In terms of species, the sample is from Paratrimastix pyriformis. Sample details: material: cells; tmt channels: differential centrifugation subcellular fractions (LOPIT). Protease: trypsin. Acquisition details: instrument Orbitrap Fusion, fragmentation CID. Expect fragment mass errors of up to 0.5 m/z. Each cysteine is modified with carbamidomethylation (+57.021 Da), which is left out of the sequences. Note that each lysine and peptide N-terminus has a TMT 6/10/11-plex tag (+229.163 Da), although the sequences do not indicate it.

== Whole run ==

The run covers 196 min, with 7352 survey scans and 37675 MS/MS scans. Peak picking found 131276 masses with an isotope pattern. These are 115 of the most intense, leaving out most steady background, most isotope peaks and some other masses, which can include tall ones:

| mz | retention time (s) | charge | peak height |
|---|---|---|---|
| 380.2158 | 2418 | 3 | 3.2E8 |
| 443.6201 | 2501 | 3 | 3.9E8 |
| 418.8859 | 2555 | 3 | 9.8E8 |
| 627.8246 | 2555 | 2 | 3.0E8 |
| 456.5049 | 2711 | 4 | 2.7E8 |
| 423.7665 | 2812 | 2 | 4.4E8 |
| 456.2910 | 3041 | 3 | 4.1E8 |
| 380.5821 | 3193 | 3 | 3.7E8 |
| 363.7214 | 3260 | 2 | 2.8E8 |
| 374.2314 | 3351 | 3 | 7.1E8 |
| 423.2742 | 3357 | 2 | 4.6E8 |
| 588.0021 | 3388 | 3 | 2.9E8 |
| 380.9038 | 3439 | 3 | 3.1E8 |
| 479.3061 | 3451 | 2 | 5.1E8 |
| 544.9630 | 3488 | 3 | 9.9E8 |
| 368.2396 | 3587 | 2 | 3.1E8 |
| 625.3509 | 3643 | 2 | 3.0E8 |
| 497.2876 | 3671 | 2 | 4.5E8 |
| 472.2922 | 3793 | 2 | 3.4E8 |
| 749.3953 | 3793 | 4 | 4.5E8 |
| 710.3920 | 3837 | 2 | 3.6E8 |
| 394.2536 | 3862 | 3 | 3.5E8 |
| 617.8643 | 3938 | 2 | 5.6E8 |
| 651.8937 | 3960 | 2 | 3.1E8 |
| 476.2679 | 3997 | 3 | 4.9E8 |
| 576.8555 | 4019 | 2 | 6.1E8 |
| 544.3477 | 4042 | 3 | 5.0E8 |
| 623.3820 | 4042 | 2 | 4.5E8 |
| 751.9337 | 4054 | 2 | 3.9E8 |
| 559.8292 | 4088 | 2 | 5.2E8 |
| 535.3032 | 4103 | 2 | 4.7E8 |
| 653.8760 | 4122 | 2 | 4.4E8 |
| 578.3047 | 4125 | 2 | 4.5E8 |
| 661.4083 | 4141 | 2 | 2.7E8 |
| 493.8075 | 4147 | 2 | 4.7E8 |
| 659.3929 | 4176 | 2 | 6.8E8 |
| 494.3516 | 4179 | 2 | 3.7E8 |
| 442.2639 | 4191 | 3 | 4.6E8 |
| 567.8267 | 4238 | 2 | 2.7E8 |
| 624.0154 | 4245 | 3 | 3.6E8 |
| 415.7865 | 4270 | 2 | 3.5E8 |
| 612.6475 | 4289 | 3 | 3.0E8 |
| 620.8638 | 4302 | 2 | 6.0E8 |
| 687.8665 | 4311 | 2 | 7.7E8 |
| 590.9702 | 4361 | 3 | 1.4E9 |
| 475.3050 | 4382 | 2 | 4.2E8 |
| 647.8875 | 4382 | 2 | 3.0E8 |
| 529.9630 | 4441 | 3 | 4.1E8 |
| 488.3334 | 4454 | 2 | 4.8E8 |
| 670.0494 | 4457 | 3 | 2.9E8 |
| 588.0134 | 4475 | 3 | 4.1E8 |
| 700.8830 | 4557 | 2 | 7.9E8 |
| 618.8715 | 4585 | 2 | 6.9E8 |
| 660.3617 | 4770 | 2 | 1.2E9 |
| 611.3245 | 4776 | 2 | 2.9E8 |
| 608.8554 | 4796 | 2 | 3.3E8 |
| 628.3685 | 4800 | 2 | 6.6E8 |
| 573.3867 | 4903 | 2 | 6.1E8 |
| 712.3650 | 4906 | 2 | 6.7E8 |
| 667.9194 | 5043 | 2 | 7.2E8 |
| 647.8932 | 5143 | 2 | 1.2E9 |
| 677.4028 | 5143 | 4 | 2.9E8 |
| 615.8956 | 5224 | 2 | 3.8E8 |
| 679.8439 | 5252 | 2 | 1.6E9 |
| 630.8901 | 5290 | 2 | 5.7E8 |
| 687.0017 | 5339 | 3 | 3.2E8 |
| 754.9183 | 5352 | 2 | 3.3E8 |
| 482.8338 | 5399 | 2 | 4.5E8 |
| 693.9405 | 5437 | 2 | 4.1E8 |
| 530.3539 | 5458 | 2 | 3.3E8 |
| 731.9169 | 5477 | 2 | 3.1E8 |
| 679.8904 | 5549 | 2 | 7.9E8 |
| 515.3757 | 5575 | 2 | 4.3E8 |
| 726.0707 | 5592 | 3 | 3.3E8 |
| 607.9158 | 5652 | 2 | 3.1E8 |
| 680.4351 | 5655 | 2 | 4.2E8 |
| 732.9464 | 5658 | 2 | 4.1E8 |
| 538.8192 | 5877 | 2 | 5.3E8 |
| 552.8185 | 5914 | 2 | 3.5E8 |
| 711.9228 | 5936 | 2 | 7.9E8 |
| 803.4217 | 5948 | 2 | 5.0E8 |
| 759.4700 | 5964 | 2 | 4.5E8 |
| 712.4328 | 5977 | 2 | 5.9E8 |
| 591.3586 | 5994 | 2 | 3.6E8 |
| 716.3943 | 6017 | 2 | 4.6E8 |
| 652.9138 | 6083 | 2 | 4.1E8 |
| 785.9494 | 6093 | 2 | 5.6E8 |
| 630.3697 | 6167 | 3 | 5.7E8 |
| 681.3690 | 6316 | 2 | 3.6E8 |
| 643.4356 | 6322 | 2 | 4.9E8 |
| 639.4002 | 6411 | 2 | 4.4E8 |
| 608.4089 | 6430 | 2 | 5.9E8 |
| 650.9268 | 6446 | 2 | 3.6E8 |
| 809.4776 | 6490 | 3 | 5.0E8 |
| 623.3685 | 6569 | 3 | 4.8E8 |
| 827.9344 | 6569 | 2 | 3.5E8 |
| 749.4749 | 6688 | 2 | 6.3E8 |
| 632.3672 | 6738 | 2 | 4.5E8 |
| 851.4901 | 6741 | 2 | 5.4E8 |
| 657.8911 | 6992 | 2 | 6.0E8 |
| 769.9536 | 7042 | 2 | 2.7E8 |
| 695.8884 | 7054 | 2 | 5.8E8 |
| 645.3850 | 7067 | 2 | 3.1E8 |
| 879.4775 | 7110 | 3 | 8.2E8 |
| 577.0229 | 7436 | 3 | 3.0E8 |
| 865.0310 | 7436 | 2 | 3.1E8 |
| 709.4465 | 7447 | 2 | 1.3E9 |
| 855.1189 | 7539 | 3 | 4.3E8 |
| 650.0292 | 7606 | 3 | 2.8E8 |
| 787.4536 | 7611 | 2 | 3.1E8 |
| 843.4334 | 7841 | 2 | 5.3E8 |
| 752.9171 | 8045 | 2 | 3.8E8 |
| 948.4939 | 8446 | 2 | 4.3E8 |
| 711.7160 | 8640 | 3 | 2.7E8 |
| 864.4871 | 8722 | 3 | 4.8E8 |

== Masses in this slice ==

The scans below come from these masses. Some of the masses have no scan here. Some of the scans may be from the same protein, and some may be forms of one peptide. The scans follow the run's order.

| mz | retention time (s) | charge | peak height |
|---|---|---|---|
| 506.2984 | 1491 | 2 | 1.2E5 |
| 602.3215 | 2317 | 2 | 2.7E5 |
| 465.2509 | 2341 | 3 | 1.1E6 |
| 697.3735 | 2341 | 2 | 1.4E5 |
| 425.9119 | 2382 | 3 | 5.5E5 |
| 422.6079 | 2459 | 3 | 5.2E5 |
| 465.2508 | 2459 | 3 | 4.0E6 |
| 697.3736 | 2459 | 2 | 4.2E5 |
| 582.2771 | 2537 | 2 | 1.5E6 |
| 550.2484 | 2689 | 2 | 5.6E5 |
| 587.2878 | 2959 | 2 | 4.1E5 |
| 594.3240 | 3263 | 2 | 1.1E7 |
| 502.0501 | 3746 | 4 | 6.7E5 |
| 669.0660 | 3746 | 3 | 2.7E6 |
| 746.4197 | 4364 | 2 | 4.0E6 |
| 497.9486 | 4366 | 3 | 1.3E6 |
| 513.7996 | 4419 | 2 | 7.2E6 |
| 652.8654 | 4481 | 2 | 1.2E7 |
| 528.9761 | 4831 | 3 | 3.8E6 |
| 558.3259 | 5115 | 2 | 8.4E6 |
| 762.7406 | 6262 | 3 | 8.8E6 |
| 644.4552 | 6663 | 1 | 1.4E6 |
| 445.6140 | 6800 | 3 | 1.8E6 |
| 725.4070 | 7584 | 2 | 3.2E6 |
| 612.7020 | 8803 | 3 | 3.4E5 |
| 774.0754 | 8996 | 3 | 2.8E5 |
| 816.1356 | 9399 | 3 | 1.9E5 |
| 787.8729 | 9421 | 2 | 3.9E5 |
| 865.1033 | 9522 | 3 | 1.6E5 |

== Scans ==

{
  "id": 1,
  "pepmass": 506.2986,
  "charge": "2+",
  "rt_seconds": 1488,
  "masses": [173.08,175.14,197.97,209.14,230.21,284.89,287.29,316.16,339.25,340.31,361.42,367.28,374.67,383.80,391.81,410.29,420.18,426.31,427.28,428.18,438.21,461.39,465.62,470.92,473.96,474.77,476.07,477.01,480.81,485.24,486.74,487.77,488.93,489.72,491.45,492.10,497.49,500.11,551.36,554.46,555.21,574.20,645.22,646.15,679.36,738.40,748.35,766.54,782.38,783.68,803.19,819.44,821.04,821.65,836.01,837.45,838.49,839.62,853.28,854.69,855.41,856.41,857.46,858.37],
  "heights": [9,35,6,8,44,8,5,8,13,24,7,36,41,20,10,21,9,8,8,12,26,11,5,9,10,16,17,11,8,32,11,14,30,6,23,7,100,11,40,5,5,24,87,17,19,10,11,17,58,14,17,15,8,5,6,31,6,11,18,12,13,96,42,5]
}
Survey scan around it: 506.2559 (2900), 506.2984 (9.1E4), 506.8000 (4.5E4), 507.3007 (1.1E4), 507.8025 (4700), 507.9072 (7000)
Labelled peaks: y1 +R (175.14), y4 +QSA (461.39), y5 +I (574.20), y6 +A (645.22), b1 +H (367.28), b2 +A (438.21), b3 +I (551.36), b4 +Q (679.36), b5 +S (766.54), b6 +A (837.45), y3-NH3 (316.16), b2-H2O (420.18), b5-H2O (748.35), b6-H2O (819.44), a1 (339.25), a2 (410.29), parent-H2O++ (497.49), y6 iso1 (646.15), b6 iso1 (838.49)
Shortlist:
* HAIQSAR | confident

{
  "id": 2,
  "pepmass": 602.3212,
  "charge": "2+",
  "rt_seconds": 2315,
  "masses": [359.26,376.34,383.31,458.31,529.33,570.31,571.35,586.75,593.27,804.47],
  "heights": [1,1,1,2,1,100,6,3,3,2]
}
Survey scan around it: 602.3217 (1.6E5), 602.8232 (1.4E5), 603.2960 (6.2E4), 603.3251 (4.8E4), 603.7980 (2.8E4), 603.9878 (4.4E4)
Labelled peaks: b1 +E (359.26), b2 +V (458.31), b6 (804.47), parent-H2O++ (593.27)
Shortlist:
* EVAAGM[+15.9949]PQR | fairly confident

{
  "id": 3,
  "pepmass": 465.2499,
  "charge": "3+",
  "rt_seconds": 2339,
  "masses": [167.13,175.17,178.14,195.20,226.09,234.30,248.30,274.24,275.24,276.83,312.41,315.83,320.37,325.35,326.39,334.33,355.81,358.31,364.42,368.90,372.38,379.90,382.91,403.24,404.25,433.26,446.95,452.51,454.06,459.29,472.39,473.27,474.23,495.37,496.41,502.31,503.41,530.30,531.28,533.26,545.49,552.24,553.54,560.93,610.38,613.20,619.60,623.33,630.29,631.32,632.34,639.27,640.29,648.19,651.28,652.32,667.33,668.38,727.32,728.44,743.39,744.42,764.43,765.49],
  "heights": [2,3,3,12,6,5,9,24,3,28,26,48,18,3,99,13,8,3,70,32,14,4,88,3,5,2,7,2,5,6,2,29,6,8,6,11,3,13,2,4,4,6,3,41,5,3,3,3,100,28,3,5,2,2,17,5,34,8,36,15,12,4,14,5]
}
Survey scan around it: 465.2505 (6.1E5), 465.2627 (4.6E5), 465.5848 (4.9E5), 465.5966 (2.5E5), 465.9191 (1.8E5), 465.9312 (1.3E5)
Labelled peaks: y1 +R (175.17), y2 +V (274.24), y3 +E (403.24), y4 +V (502.31), y5 +Q (630.29), y5++ (315.83), y6 +P (727.32), y6++ (364.42), b2 +GA (358.31), b3 +N[+0.9840] (473.27), b4 +G (530.30), b5 +H (667.33), b5++ (334.33), b6 +P (764.43), b6++ (382.91), b9++ +QVE (560.93), b10++ +V (610.38), b3 iso1 (474.23), y4 iso1 (503.41), b4 iso1 (531.28), y5 iso1 (631.32), b5 iso1 (668.38), y6 iso1 (728.44), b6 iso1 (765.49)
Shortlist:
* GAN[+0.9840]GHPQVEVR | confident

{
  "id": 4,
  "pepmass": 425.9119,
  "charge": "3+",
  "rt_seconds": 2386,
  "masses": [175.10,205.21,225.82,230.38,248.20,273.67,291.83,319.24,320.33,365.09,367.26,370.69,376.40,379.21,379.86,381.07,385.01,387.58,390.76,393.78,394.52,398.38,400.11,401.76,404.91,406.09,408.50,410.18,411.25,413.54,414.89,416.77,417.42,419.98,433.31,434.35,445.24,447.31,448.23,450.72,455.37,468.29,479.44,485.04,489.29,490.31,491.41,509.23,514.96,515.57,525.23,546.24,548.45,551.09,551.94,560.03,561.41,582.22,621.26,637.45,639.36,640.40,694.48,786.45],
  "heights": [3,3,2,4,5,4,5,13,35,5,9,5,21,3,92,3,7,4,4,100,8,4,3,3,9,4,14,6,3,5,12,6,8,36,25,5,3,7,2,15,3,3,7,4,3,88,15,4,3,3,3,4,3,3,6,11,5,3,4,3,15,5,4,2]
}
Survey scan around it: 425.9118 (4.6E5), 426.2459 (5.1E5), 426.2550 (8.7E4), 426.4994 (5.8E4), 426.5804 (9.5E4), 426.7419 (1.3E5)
Labelled peaks: y2 +GK (433.31), y3 +G (490.31), y4 +F (637.45), y4++ (319.24), y5 +G (694.48), y7++ +GG (404.91), y8++ +T (455.37), b1 +H (367.26), b2 +T (468.29), b3 +G (525.23), b5 +GG (639.36), b5++ (320.33), b6 +F (786.45), b6++ (393.78), b8++ +GG (450.72), y6++ or y1 (376.40), parent-H2O+++ (419.98), y2 iso1 (434.35), y3 iso1 (491.41), b5 iso1 (640.40)
Shortlist:
* HTGGGFGGK | confident

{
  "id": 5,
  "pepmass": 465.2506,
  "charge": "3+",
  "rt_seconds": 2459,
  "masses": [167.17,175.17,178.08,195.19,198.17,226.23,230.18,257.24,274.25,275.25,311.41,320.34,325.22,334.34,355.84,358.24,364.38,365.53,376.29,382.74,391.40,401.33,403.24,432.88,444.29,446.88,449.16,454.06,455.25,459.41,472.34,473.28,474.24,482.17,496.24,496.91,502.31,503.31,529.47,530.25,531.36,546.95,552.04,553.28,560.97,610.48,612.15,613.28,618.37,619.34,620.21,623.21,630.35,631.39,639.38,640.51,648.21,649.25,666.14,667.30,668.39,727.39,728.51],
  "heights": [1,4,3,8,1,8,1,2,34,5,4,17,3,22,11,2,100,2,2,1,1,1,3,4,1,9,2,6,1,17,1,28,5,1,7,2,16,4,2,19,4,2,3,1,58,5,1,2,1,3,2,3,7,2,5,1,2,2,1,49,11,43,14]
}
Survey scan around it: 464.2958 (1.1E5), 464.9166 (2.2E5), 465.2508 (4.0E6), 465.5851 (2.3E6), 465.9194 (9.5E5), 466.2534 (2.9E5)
Same precursor as scan 3, but 2 min later. Recurring here: that scan's b10++, y1, y2, y3, y4, y5, y6 and y6++.
Labelled peaks: y1 +R (175.17), y2 +V (274.25), y3 +E (403.24), y4 +V (502.31), y5 +Q (630.35), y6 +P (727.39), y6++ (364.38), y7++ +H (432.88), b2 +GA (358.24), b3 +N[+0.9840] (473.28), b4 +G (530.25), b5 +H (667.30), b5++ (334.34), b7++ +PQ (446.88), b8++ +V (496.24), b9++ +E (560.97), b10++ +V (610.48), parent-H2O+++ (459.41), b3 iso1 (474.24), y4 iso1 (503.31), b4 iso1 (531.36), y5 iso1 (631.39), b5 iso1 (668.39), y6 iso1 (728.51)
Shortlist:
* GAN[+0.9840]GHPQVEVR | confident

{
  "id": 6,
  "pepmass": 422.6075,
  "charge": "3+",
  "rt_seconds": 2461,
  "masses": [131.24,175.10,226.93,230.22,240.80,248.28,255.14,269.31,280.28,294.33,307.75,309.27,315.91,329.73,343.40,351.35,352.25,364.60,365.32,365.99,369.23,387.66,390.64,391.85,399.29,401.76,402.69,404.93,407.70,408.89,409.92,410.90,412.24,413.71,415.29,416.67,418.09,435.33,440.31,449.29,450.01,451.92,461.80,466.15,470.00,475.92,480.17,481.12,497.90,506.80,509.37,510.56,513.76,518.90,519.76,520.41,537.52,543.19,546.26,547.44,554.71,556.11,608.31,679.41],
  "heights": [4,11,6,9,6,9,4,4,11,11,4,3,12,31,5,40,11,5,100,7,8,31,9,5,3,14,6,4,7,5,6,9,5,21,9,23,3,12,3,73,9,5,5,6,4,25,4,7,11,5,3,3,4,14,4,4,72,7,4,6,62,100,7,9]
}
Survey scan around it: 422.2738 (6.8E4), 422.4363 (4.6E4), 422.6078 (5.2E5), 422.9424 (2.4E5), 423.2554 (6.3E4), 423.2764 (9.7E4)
Labelled peaks: y1 +R (175.10), y3 +PP (369.23), y4 +A (440.31), y5++ +P (269.31), y6 +A (608.31), y7 +A (679.41), b1++ +K (294.33), b2++ +A (329.73), b3++ +A (365.32), b4++ +P (413.71), b5++ +A (449.29), b6++ +P (497.90), y3-H2O (351.35), y5 or b7-H2O++ (537.52), parent-H2O+++ (416.67), y3-H2O iso1 (352.25)
Shortlist:
* KAAPAPPR | confident

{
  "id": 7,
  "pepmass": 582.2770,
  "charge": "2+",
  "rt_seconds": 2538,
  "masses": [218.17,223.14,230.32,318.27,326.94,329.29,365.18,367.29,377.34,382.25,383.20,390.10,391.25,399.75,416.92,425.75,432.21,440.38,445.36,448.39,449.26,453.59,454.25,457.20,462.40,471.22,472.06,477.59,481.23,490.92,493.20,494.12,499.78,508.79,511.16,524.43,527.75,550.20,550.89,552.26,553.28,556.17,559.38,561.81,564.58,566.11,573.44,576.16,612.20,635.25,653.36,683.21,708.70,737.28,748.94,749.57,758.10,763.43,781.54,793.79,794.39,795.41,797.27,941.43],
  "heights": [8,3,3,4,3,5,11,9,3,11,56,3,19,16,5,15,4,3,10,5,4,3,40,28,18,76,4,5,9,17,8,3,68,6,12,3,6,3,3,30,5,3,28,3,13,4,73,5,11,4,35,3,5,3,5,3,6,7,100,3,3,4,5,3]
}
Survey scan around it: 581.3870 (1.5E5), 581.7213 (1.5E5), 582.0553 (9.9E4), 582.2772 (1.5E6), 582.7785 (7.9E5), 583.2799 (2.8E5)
Labelled peaks: y2 +GF (223.14), y3 +C (383.20), y4 +Q (511.16), y5 +T (612.20), y6 +A (683.21), y7 +N (797.27), b1 +H (367.29), b2 +N (481.23), b3 +A (552.26), b4 +T (653.36), b5 +Q (781.54), b5++ (391.25), b6 +C (941.43), b6++ (471.22), b7++ +G (499.78), y3-H2O (365.18), y4-H2O (493.20), b4-H2O (635.25), b5-H2O (763.43), parent-H2O++ (573.44), b3 iso1 (553.28)
Shortlist:
* HNATQCGF | confident

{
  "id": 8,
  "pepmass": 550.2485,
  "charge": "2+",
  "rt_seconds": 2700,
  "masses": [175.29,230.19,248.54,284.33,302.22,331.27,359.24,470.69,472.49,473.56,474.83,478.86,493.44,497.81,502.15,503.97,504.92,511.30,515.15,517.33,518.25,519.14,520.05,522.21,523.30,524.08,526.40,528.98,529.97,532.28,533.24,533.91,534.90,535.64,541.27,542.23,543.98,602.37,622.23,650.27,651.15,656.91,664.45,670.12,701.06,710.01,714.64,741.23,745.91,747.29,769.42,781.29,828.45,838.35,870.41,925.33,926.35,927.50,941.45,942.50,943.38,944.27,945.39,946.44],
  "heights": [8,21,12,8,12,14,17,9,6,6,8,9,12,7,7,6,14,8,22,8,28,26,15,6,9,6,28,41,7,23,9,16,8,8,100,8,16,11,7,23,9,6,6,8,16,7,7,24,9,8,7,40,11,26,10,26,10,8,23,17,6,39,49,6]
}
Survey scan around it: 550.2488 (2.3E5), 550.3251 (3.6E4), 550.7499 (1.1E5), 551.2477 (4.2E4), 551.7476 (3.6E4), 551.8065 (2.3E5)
Labelled peaks: y6 (741.23), b1 +E (359.24), b3 +CM (650.27), b4 +M (781.29), b5 +G (838.35), b6 +S (925.33), b2-NH3 (502.15), a1 (331.27), a3 (622.23), parent-H2O++ (541.27), b3 iso1 (651.15), b6 iso1 (926.35)
Shortlist:
* ECMMGSR | confident

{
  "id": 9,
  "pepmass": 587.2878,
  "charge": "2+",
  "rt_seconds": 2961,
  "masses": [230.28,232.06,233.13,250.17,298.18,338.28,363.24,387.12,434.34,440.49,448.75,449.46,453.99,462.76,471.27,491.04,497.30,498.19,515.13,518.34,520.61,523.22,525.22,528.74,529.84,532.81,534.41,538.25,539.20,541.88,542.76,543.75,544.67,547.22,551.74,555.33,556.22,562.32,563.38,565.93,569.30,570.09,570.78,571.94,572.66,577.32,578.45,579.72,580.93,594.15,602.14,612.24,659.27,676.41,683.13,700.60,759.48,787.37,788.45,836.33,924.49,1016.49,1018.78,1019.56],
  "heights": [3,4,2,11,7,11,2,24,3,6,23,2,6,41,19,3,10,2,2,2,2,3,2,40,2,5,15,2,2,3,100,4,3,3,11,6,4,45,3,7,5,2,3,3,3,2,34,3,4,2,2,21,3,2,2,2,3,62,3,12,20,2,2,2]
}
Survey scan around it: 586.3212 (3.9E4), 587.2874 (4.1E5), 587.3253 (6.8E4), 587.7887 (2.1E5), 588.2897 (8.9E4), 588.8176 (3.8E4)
Labelled peaks: y2 +CA (250.17), y3 +H (387.12), y5 +PQ (612.24), b2 +GF (434.34), b4 +GA (562.32), b5 +P (659.27), b6 +Q (787.37), b7 +H (924.49), b7++ (462.76), b8++ +C (542.76), y2-H2O (232.06), a6 (759.48), parent-H2O++ (578.45), b4 iso1 (563.38), b6 iso1 (788.45)
Shortlist:
* GFGAPQHCA | confident

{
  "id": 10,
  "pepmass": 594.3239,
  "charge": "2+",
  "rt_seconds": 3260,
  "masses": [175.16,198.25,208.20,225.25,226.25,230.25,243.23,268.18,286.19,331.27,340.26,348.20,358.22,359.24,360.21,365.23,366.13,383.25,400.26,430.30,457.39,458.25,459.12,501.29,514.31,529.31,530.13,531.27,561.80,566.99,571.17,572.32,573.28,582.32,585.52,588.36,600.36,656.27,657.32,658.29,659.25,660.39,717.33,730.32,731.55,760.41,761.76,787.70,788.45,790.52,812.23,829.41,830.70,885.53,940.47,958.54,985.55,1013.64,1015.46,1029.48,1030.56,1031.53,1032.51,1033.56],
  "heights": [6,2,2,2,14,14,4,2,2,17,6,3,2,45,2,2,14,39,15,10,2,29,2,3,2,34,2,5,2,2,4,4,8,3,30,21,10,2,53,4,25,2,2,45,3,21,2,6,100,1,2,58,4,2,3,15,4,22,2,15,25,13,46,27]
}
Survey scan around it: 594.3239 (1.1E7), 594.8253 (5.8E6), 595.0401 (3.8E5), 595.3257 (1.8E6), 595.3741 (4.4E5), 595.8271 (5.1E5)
Relative to scan 2, the neutral mass is about 15.99 Da lighter. The peaks in common include that scan's b1 and b2. Shifted by that mass: scan 2's b6 to 788.45.
Labelled peaks: y1 +R (175.16), y3 +PQ (400.26), y4 +M (531.27), y5 +G (588.36), y6 +A (659.25), y7 +A (730.32), y7++ (366.13), y8 +V (829.41), b1 +E (359.24), b2 +V (458.25), b3 +A (529.31), b4 +A (600.36), b5 +G (657.32), b6 +M (788.45), b8 +PQ (1013.64), y2-NH3 (286.19), y4-NH3 (514.31), y5-NH3 (571.17), b4-H2O (582.32), a1 (331.27), a2 (430.30), a3 (501.29), a4 (572.32), a6 (760.41), a8 (985.55), parent-H2O++ (585.52), b1 iso1 (360.21), b2 iso1 (459.12), b3 iso1 (530.13), b5 iso1 (658.29), y6 iso1 (660.39)
Shortlist:
* EVAAGMPQR | confident

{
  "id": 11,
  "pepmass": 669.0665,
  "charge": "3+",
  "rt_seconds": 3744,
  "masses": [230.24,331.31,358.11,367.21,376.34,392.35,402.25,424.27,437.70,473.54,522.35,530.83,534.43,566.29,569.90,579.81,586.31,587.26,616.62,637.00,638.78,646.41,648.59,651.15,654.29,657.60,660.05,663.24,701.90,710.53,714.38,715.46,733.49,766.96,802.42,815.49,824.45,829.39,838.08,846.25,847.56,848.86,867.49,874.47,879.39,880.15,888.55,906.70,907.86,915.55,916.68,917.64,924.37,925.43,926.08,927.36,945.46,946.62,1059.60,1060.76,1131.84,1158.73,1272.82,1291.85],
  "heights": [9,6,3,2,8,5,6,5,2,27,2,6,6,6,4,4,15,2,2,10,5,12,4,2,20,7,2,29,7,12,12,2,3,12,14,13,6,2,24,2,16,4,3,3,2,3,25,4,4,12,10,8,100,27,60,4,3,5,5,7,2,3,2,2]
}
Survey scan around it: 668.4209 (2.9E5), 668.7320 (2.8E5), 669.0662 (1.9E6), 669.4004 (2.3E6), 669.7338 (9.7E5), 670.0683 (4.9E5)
Labelled peaks: y1 +K (376.34), y2 +K (733.49), y3 +N (847.56), y3++ (424.27), y4 +V (946.62), y5 +N (1060.76), y6 +A (1131.84), y6++ (566.29), y7 +C (1291.85), y7++ (646.41), y8++ +Q (710.53), y9++ +I (766.96), y10++ +A (802.42), y11++ +A (838.08), b1 +T (331.31), b2 +A (402.25), b4 +AI (586.31), b5 +Q (714.38), b6 +C (874.47), b7 +A (945.46), b8 +N (1059.60), b9 +V (1158.73), b9++ (579.81), b10 +N (1272.82), b10++ (637.00), b11++ +K (815.49), b7++ or b3 (473.54), parent-H2O+++ (663.24), b4 iso1 (587.26)
Shortlist:
* TAAIQCANVNKK | confident

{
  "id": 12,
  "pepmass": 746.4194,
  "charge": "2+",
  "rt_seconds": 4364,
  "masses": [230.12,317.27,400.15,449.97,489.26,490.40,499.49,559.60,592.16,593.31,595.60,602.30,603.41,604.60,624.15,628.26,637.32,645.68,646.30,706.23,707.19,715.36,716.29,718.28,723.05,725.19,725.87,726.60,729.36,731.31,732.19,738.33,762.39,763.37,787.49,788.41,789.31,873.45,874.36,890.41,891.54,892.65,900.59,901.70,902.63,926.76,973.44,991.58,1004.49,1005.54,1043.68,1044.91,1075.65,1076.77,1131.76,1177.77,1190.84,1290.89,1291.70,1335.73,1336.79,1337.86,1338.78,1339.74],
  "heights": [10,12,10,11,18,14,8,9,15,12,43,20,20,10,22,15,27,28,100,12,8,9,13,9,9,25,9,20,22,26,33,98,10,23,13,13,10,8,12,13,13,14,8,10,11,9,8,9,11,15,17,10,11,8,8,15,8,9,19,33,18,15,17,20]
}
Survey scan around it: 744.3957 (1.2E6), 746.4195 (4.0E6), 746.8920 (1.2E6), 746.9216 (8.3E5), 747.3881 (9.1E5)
Labelled peaks: y4 (449.97), y6 +AA (592.16), y8 +GL (762.39), y9 +Q (890.41), b1 +S (317.27), b3 +TA (489.26), b4 +I (602.30), b6 +QG (787.49), b7 +L (900.59), y9-NH3 (873.45), b2-H2O (400.15), parent-NH3++ (738.33)
Shortlist:
* STAIQGLAASTSR | fairly confident

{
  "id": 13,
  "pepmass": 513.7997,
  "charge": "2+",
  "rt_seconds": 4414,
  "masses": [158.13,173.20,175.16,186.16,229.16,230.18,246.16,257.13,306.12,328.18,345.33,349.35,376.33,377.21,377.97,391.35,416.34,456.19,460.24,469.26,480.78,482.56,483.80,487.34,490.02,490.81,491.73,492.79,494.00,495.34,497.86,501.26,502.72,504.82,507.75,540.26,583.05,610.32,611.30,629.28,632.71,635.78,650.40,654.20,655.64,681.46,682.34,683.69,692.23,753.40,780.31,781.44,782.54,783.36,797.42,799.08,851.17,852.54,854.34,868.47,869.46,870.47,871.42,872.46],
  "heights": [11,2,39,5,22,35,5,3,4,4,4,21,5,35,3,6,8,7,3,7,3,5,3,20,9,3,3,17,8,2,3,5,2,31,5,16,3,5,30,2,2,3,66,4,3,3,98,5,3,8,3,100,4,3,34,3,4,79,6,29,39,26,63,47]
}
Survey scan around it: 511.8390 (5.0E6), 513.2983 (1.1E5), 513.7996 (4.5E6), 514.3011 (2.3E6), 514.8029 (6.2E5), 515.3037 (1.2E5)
Labelled peaks: y1 +R (175.16), y2 +A (246.16), y3 +V (345.33), y4 +A (416.34), y5 +A (487.34), y6 +Y (650.40), b1 +F (377.21), b2 +Y (540.26), b3 +A (611.30), b4 +A (682.34), b5 +V (781.44), b6 +A (852.54), y1-NH3 (158.13), y2-NH3 (229.16), y3-NH3 (328.18), y5-H2O (469.26), a1 (349.35), parent-H2O++ (504.82), b5 iso1 (782.54)
Shortlist:
* FYAAVAR | confident

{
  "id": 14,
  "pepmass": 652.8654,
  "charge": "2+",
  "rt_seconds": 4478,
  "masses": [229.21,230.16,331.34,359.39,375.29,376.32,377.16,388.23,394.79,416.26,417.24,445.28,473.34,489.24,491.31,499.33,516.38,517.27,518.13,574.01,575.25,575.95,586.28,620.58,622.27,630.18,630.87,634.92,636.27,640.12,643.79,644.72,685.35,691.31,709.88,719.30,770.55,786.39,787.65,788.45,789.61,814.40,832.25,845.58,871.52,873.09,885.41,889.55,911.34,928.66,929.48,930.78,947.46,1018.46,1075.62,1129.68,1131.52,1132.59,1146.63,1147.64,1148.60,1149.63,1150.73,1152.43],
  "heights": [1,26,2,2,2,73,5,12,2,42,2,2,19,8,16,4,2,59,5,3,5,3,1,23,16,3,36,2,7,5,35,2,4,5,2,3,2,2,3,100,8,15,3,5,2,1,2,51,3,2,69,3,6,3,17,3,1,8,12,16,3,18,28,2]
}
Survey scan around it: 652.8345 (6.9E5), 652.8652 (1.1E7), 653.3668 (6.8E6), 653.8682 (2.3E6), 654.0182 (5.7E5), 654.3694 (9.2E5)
Labelled peaks: y1 +K (376.32), y2 +D (491.31), y4 +AE (691.31), y5 +P (788.45), y5++ (394.79), y6 +T (889.55), y6++ (445.28), b1 +W (416.26), b2 +T (517.27), b4 +PA (685.35), b5 +E (814.40), b6 +D (929.48), y2-H2O (473.34), y6-H2O (871.52), b2-H2O (499.33), a1 (388.23), a2 (489.24), a5 (786.39), parent-H2O++ (643.79), y1 iso1 (377.16), b1 iso1 (417.24), b2 iso1 (518.13), y5 iso1 (789.61)
Shortlist:
* WTPAEDK | fairly confident

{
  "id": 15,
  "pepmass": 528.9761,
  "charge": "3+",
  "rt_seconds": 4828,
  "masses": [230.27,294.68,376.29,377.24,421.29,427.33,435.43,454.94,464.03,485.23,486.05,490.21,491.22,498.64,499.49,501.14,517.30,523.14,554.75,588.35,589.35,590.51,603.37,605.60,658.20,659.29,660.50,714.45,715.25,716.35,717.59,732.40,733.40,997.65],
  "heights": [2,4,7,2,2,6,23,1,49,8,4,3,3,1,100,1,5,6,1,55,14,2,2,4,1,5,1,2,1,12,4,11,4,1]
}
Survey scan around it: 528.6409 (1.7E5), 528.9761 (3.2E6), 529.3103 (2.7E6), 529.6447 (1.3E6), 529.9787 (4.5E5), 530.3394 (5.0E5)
Labelled peaks: y1 +K (376.29), y3 +DP (588.35), y3++ (294.68), y4 +A (659.29), y6++ +PP (427.33), b5 (732.40), b7++ +PP (464.03), b8++ +A (499.49), b10++ +DP (605.60), parent-H2O+++ (523.14), y1 iso1 (377.24), y3 iso1 (589.35), b5 iso1 (733.40)
Shortlist:
* LFANGPPADPK | tentative
* LFANGPPAPDK | doubtful

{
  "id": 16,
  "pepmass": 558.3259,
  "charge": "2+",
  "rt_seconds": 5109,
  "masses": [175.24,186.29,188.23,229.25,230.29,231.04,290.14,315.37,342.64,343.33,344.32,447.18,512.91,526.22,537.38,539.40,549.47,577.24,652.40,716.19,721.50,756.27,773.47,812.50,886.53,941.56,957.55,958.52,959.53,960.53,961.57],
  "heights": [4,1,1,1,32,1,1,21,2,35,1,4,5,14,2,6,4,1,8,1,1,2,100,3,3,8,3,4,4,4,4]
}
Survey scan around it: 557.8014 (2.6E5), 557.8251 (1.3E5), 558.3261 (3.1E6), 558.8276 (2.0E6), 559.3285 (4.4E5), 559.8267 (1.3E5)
Labelled peaks: y1 +R (175.24), y6 (773.47), b1 +I (343.33), b3 +PV (539.40), b4 +I (652.40), b5 +C (812.50), b6 +E (941.56), y3-NH3 (447.18), a1 (315.37), parent-H2O++ (549.47)
Shortlist:
* IPVICER | confident

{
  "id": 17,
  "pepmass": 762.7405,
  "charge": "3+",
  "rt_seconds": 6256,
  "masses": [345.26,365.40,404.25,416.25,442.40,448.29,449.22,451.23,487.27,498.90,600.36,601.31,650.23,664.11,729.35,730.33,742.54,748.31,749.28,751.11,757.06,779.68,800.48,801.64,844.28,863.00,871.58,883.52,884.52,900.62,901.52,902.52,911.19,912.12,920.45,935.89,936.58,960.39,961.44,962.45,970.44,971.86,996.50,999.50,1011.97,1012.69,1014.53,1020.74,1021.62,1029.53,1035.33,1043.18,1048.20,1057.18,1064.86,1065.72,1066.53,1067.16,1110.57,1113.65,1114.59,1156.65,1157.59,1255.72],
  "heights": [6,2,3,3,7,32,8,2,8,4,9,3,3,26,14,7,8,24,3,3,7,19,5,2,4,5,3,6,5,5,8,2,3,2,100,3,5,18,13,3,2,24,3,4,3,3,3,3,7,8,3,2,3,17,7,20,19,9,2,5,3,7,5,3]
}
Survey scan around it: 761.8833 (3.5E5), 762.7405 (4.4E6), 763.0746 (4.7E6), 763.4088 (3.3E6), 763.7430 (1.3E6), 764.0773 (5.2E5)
Labelled peaks: y4 (448.29), y8 (960.39), y14++ (779.68), y16++ +LE (900.62), y18++ +AA (971.86), b1 +D (345.26), b2 +A (416.25), b3 +A (487.27), b4 +L (600.36), b5 +E (729.35), b6 +A (800.48), b7 +T (901.52), b8 +L (1014.53), b9 +V (1113.65), b11++ +GR (664.11), b15++ (920.45), b7-H2O (883.52), y4 iso1 (449.22), b4 iso1 (601.31), b5 iso1 (730.33), b6 iso1 (801.64), b7 iso1 (902.52), y8 iso1 (961.44), b9 iso1 (1114.59)
Shortlist:
* DAALEATLVGRPWNDTTAR | confident

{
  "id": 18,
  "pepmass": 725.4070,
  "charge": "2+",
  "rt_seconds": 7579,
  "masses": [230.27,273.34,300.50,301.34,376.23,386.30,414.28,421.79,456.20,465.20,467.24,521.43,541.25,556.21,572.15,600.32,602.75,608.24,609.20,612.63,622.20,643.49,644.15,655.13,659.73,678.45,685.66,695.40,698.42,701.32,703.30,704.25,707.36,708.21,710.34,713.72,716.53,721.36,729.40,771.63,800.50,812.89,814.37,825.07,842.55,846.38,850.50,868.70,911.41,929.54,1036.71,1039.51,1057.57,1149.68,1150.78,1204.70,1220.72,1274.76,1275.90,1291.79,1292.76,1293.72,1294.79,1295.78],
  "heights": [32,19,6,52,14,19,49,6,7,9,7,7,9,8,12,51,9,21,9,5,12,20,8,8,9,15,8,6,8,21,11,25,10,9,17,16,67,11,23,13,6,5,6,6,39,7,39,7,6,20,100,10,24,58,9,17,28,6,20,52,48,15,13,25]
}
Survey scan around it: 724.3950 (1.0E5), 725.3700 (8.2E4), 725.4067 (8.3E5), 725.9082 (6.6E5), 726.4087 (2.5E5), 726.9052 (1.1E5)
Labelled peaks: y4 (521.43), y5 +S (608.24), y6 +L (721.36), y7 +E (850.50), y8 +W (1036.71), y9 +I (1149.68), b1 +A (301.34), b2 +I (414.28), b3 +W (600.32), b4 +E (729.40), b5 +L (842.55), b6 +S (929.54), b7 +Q (1057.57), b8 +F (1204.70), b9 +A (1275.90), y3-NH3 (376.23), b6-H2O (911.41), b7-H2O (1039.51), a1 (273.34), a2 (386.30), a4 (701.32), parent-H2O++ (716.53), y5 iso1 (609.20), y9 iso1 (1150.78)
Shortlist:
* AIWELSQFAR | confident

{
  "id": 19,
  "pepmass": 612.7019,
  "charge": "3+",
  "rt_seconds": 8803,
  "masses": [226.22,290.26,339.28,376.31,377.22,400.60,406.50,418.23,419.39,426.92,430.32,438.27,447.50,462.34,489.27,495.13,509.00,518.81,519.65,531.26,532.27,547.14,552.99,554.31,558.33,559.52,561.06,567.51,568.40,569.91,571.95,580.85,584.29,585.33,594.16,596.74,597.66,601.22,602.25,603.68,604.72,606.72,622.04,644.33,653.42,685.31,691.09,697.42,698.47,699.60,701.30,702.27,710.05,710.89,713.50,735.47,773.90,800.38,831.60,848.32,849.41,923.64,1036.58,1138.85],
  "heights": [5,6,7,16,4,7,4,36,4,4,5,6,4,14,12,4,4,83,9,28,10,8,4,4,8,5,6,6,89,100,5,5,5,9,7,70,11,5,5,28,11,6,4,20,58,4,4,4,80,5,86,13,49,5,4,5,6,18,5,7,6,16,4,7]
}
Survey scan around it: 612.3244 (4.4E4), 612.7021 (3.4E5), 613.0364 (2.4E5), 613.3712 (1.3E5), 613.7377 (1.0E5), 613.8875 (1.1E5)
Labelled peaks: y2 +DR (290.26), y3 +Q (418.23), y4 +L (531.26), y5 +L (644.33), y6 +G (701.30), y7 +V (800.38), y10++ +PQL (569.91), b4 (585.33), b5 +L (698.47), b7 +PQ (923.64), b7++ (462.34), b8 +L (1036.58), b8++ (518.81), b9++ +V (568.40), b10++ +G (596.74), b11++ +L (653.42), b12++ +L (710.05), b14++ +QD (831.60), y3 iso1 (419.39), y4 iso1 (532.27), b5 iso1 (699.60), y6 iso1 (702.27)
Shortlist:
* AQVGLPQLVGLLQDR | confident

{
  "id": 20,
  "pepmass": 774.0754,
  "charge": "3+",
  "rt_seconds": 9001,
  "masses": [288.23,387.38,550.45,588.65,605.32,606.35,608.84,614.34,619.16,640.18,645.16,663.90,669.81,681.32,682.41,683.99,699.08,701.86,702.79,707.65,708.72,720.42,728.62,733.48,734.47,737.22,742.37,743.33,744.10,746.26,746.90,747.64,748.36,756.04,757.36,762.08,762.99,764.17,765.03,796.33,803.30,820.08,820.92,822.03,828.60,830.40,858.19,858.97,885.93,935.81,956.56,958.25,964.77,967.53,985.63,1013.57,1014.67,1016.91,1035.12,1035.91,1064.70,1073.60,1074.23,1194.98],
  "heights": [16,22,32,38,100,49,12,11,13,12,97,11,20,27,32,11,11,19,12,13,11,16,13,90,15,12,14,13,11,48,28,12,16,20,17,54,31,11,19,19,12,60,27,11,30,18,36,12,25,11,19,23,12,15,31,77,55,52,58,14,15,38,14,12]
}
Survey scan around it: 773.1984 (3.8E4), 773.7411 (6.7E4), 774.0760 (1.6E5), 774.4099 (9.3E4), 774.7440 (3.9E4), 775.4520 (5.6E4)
Labelled peaks: y2 +IR (288.23), y3 +V (387.38), y4 +Y (550.45), y5 +M (681.32), y6 +F (828.60), y7 +Q (956.56), y8 +G (1013.57), y10++ +TI (614.34), y14++ (858.19), b3 +YLV (605.32), b5 +PQ (830.40), b10++ (682.41), b11++ +Q (746.26), b12++ +F (820.08), b13++ +M (885.93), b15++ +YV (1016.91), b8-H2O++ (588.65), b9-H2O++ (645.16), b14-H2O++ (958.25), b3 iso1 (606.35), y8 iso1 (1014.67)
Shortlist:
* YLVPQDM[+15.9949]TIGQFMYVIR picked at isotope +1 | confident

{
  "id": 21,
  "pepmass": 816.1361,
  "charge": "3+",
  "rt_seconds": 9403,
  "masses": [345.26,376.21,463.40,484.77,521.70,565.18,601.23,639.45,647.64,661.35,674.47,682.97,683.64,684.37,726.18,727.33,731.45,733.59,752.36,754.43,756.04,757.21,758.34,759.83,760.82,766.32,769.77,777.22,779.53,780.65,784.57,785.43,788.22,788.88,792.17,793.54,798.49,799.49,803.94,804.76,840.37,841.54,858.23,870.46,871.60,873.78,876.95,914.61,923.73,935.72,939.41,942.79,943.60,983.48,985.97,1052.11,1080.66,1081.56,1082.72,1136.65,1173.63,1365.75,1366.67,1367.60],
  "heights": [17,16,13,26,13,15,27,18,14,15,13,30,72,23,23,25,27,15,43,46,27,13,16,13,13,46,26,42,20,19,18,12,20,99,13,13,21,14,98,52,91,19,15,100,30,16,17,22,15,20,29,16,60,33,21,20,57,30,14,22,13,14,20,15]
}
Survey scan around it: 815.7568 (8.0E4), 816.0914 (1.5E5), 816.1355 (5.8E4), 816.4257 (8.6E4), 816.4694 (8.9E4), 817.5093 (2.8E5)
Labelled peaks: y5 (601.23), y8 +PAA (840.37), y9 +V (939.41), y15++ (752.36), y16++ +A (788.22), b7 (943.60), b11++ (661.35), b13++ +EG (754.43), b14++ +V (803.94), b17++ +PAA (923.73), b21++ (1136.65), b17-H2O++ (914.61), b12++ or y7-NH3 (726.18), y8 iso1 (841.54)
Shortlist:
* FPALLTAPPALEGVPAAPEISR | tentative

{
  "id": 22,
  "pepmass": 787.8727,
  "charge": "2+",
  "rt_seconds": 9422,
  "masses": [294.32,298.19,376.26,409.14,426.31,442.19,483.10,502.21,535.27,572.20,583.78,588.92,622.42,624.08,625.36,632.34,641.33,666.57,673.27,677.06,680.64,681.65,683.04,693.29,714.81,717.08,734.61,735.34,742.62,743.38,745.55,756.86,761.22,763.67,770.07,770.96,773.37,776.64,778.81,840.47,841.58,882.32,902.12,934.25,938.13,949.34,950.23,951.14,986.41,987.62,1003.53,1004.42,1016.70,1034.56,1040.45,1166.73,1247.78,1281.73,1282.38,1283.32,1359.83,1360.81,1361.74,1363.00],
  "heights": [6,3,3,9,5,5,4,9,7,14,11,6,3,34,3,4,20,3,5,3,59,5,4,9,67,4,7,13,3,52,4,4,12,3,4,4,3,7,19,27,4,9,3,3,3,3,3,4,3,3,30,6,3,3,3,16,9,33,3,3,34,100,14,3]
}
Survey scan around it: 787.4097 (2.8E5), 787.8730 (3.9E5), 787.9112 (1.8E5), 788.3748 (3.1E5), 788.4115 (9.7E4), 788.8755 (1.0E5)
Labelled peaks: y4 (409.14), y5 +Y (572.20), y6 +Y (735.34), y7 +F (882.32), y9 +SA (1040.45), b3 +TGF (535.27), b4 +S (622.42), b5 +A (693.29), b6 +F (840.47), b7 +Y (1003.53), b8 +Y (1166.73), b9 +D (1281.73), parent-H2O++ (778.81), b6 iso1 (841.58), b7 iso1 (1004.42)
Shortlist:
* TGFSAFYYDFGA | confident

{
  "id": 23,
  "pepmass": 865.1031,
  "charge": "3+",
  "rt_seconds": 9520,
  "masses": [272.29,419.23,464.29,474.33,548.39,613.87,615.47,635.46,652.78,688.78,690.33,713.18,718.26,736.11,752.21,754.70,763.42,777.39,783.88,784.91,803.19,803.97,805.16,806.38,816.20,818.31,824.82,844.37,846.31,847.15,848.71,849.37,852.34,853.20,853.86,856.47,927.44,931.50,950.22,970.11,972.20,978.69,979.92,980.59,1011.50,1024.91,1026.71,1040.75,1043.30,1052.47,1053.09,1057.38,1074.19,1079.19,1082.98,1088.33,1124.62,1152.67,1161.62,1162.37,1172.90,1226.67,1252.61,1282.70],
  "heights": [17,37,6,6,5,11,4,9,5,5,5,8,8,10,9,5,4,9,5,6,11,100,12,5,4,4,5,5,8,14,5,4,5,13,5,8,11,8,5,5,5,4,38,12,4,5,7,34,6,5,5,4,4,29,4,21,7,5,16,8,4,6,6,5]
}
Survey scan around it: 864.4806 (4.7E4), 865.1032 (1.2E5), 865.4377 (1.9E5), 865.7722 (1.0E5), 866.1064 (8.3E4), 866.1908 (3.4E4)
Labelled peaks: y2 +PR (272.29), y3 +F (419.23), y4 +E (548.39), y5 +S (635.46), y8 +M[+15.9949]QT (1011.50), y9 +L (1124.62), y10 +Q (1252.61), y12++ +WD (777.39), b4 (615.47), b6 +LQ (856.47), b7 +A (927.44), b8 +I (1040.75), b9 +W (1226.67), b9++ (613.87), b15++ (979.92), b17++ +SE (1088.33), b18++ +F (1161.62), y6-H2O (718.26), y7-H2O (846.31), b17-H2O++ (1079.19)
Shortlist:
* GEAQLQAIWDQLM[+15.9949]QTSEFPR | confident

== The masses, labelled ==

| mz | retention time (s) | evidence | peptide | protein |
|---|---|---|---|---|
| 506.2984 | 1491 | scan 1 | HAIQSAR | Xanthine dehydrogenase (A0ABQ8UI25) |
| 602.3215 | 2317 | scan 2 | EVAAGM[+15.9949]PQR | Xanthine dehydrogenase (A0ABQ8UI25) |
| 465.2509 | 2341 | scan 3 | GAN[+0.9840]GHPQVEVR | Xanthine dehydrogenase (A0ABQ8UI25) |
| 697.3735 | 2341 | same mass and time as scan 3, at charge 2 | GAN[+0.9840]GHPQVEVR | Xanthine dehydrogenase (A0ABQ8UI25) |
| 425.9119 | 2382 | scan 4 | HTGGGFGGK | Xanthine dehydrogenase (A0ABQ8UI25) |
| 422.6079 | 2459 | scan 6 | KAAPAPPR | Myb-like domain-containing protein (A0ABQ8U989) |
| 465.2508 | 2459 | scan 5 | GAN[+0.9840]GHPQVEVR | Xanthine dehydrogenase (A0ABQ8UI25) |
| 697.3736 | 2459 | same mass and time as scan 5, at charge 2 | GAN[+0.9840]GHPQVEVR | Xanthine dehydrogenase (A0ABQ8UI25) |
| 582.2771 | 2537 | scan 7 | HNATQCGF | Xanthine dehydrogenase (A0ABQ8UI25) |
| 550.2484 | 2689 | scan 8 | ECMMGSR | Myb-like domain-containing protein (A0ABQ8U989) |
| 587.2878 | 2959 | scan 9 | GFGAPQHCA | Xanthine dehydrogenase (A0ABQ8UI25) |
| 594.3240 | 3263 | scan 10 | EVAAGMPQR | Xanthine dehydrogenase (A0ABQ8UI25) |
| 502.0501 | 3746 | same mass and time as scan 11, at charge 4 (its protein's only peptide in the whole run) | TAAIQCANVNKK | RNase Bm2 (A0ABQ8U9M7) (rests on one peptide) |
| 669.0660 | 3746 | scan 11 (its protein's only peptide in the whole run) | TAAIQCANVNKK | RNase Bm2 (A0ABQ8U9M7) (rests on one peptide) |
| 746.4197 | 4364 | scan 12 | STAIQGLAASTSR | Sec20 C-terminal domain-containing protein (A0ABQ8UQW5) |
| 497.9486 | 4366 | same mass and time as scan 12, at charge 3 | STAIQGLAASTSR | Sec20 C-terminal domain-containing protein (A0ABQ8UQW5) |
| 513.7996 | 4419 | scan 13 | FYAAVAR | Xanthine dehydrogenase (A0ABQ8UI25) |
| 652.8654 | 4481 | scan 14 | WTPAEDK | Myb-like domain-containing protein (A0ABQ8U989) |
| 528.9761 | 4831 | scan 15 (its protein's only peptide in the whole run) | LFANGPPADPK (uncertain) | MFS transporter (A0ABQ8UPC6), if the peptide is right (rests on one peptide) |
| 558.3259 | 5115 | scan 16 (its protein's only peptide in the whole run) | IPVICER | Autophagy-related protein (A0ABQ8UZ53) (rests on one peptide) |
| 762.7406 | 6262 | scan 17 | DAALEATLVGRPWNDTTAR | Xanthine dehydrogenase (A0ABQ8UI25) |
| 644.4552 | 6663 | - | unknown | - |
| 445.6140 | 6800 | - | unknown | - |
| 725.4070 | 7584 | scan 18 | AIWELSQFAR | Sec20 C-terminal domain-containing protein (A0ABQ8UQW5) |
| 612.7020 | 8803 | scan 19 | AQVGLPQLVGLLQDR | Xanthine dehydrogenase (A0ABQ8UI25) |
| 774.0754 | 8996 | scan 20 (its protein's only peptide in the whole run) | YLVPQDM[+15.9949]TIGQFMYVIR picked at isotope +1 | Autophagy-related protein (A0ABQ8UZ53) (rests on one peptide) |
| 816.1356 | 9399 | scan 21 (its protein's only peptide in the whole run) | FPALLTAPPALEGVPAAPEISR (uncertain) | Uncharacterized protein (A0ABQ8U7J1), if the peptide is right (rests on one peptide) |
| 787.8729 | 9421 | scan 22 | TGFSAFYYDFGA | Xanthine dehydrogenase (A0ABQ8UI25) |
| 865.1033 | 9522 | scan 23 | GEAQLQAIWDQLM[+15.9949]QTSEFPR | Xanthine dehydrogenase (A0ABQ8UI25) |

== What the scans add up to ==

- Scans 1, 2, 3, 4, 5, 7, 9, 10, 13, 17, 19, 22 and 23: 11 peptides of Xanthine dehydrogenase (PAPYR_7178, A0ABQ8UI25). These scans cover residues 106-113, 289-314, 391-418, 483-489, 748-756, 868-876, 933-952, 1119-1130 and 1249-1255 of its 1290 residues.
- Scans 6, 8 and 14: 3 peptides of Myb-like domain-containing protein (PAPYR_9068, A0ABQ8U989). These scans cover residues 114-120, 124-130 and 488-495 of its 704 residues.
- Scans 12 and 18: 2 peptides of Sec20 C-terminal domain-containing protein (PAPYR_2138, A0ABQ8UQW5). These scans cover residues 59-68 and 161-173 of its 357 residues.
- Scans 16 and 20: 2 peptides of Autophagy-related protein (PAPYR_1230, A0ABQ8UZ53). These scans cover residues 33-39 and 54-70 of its 122 residues.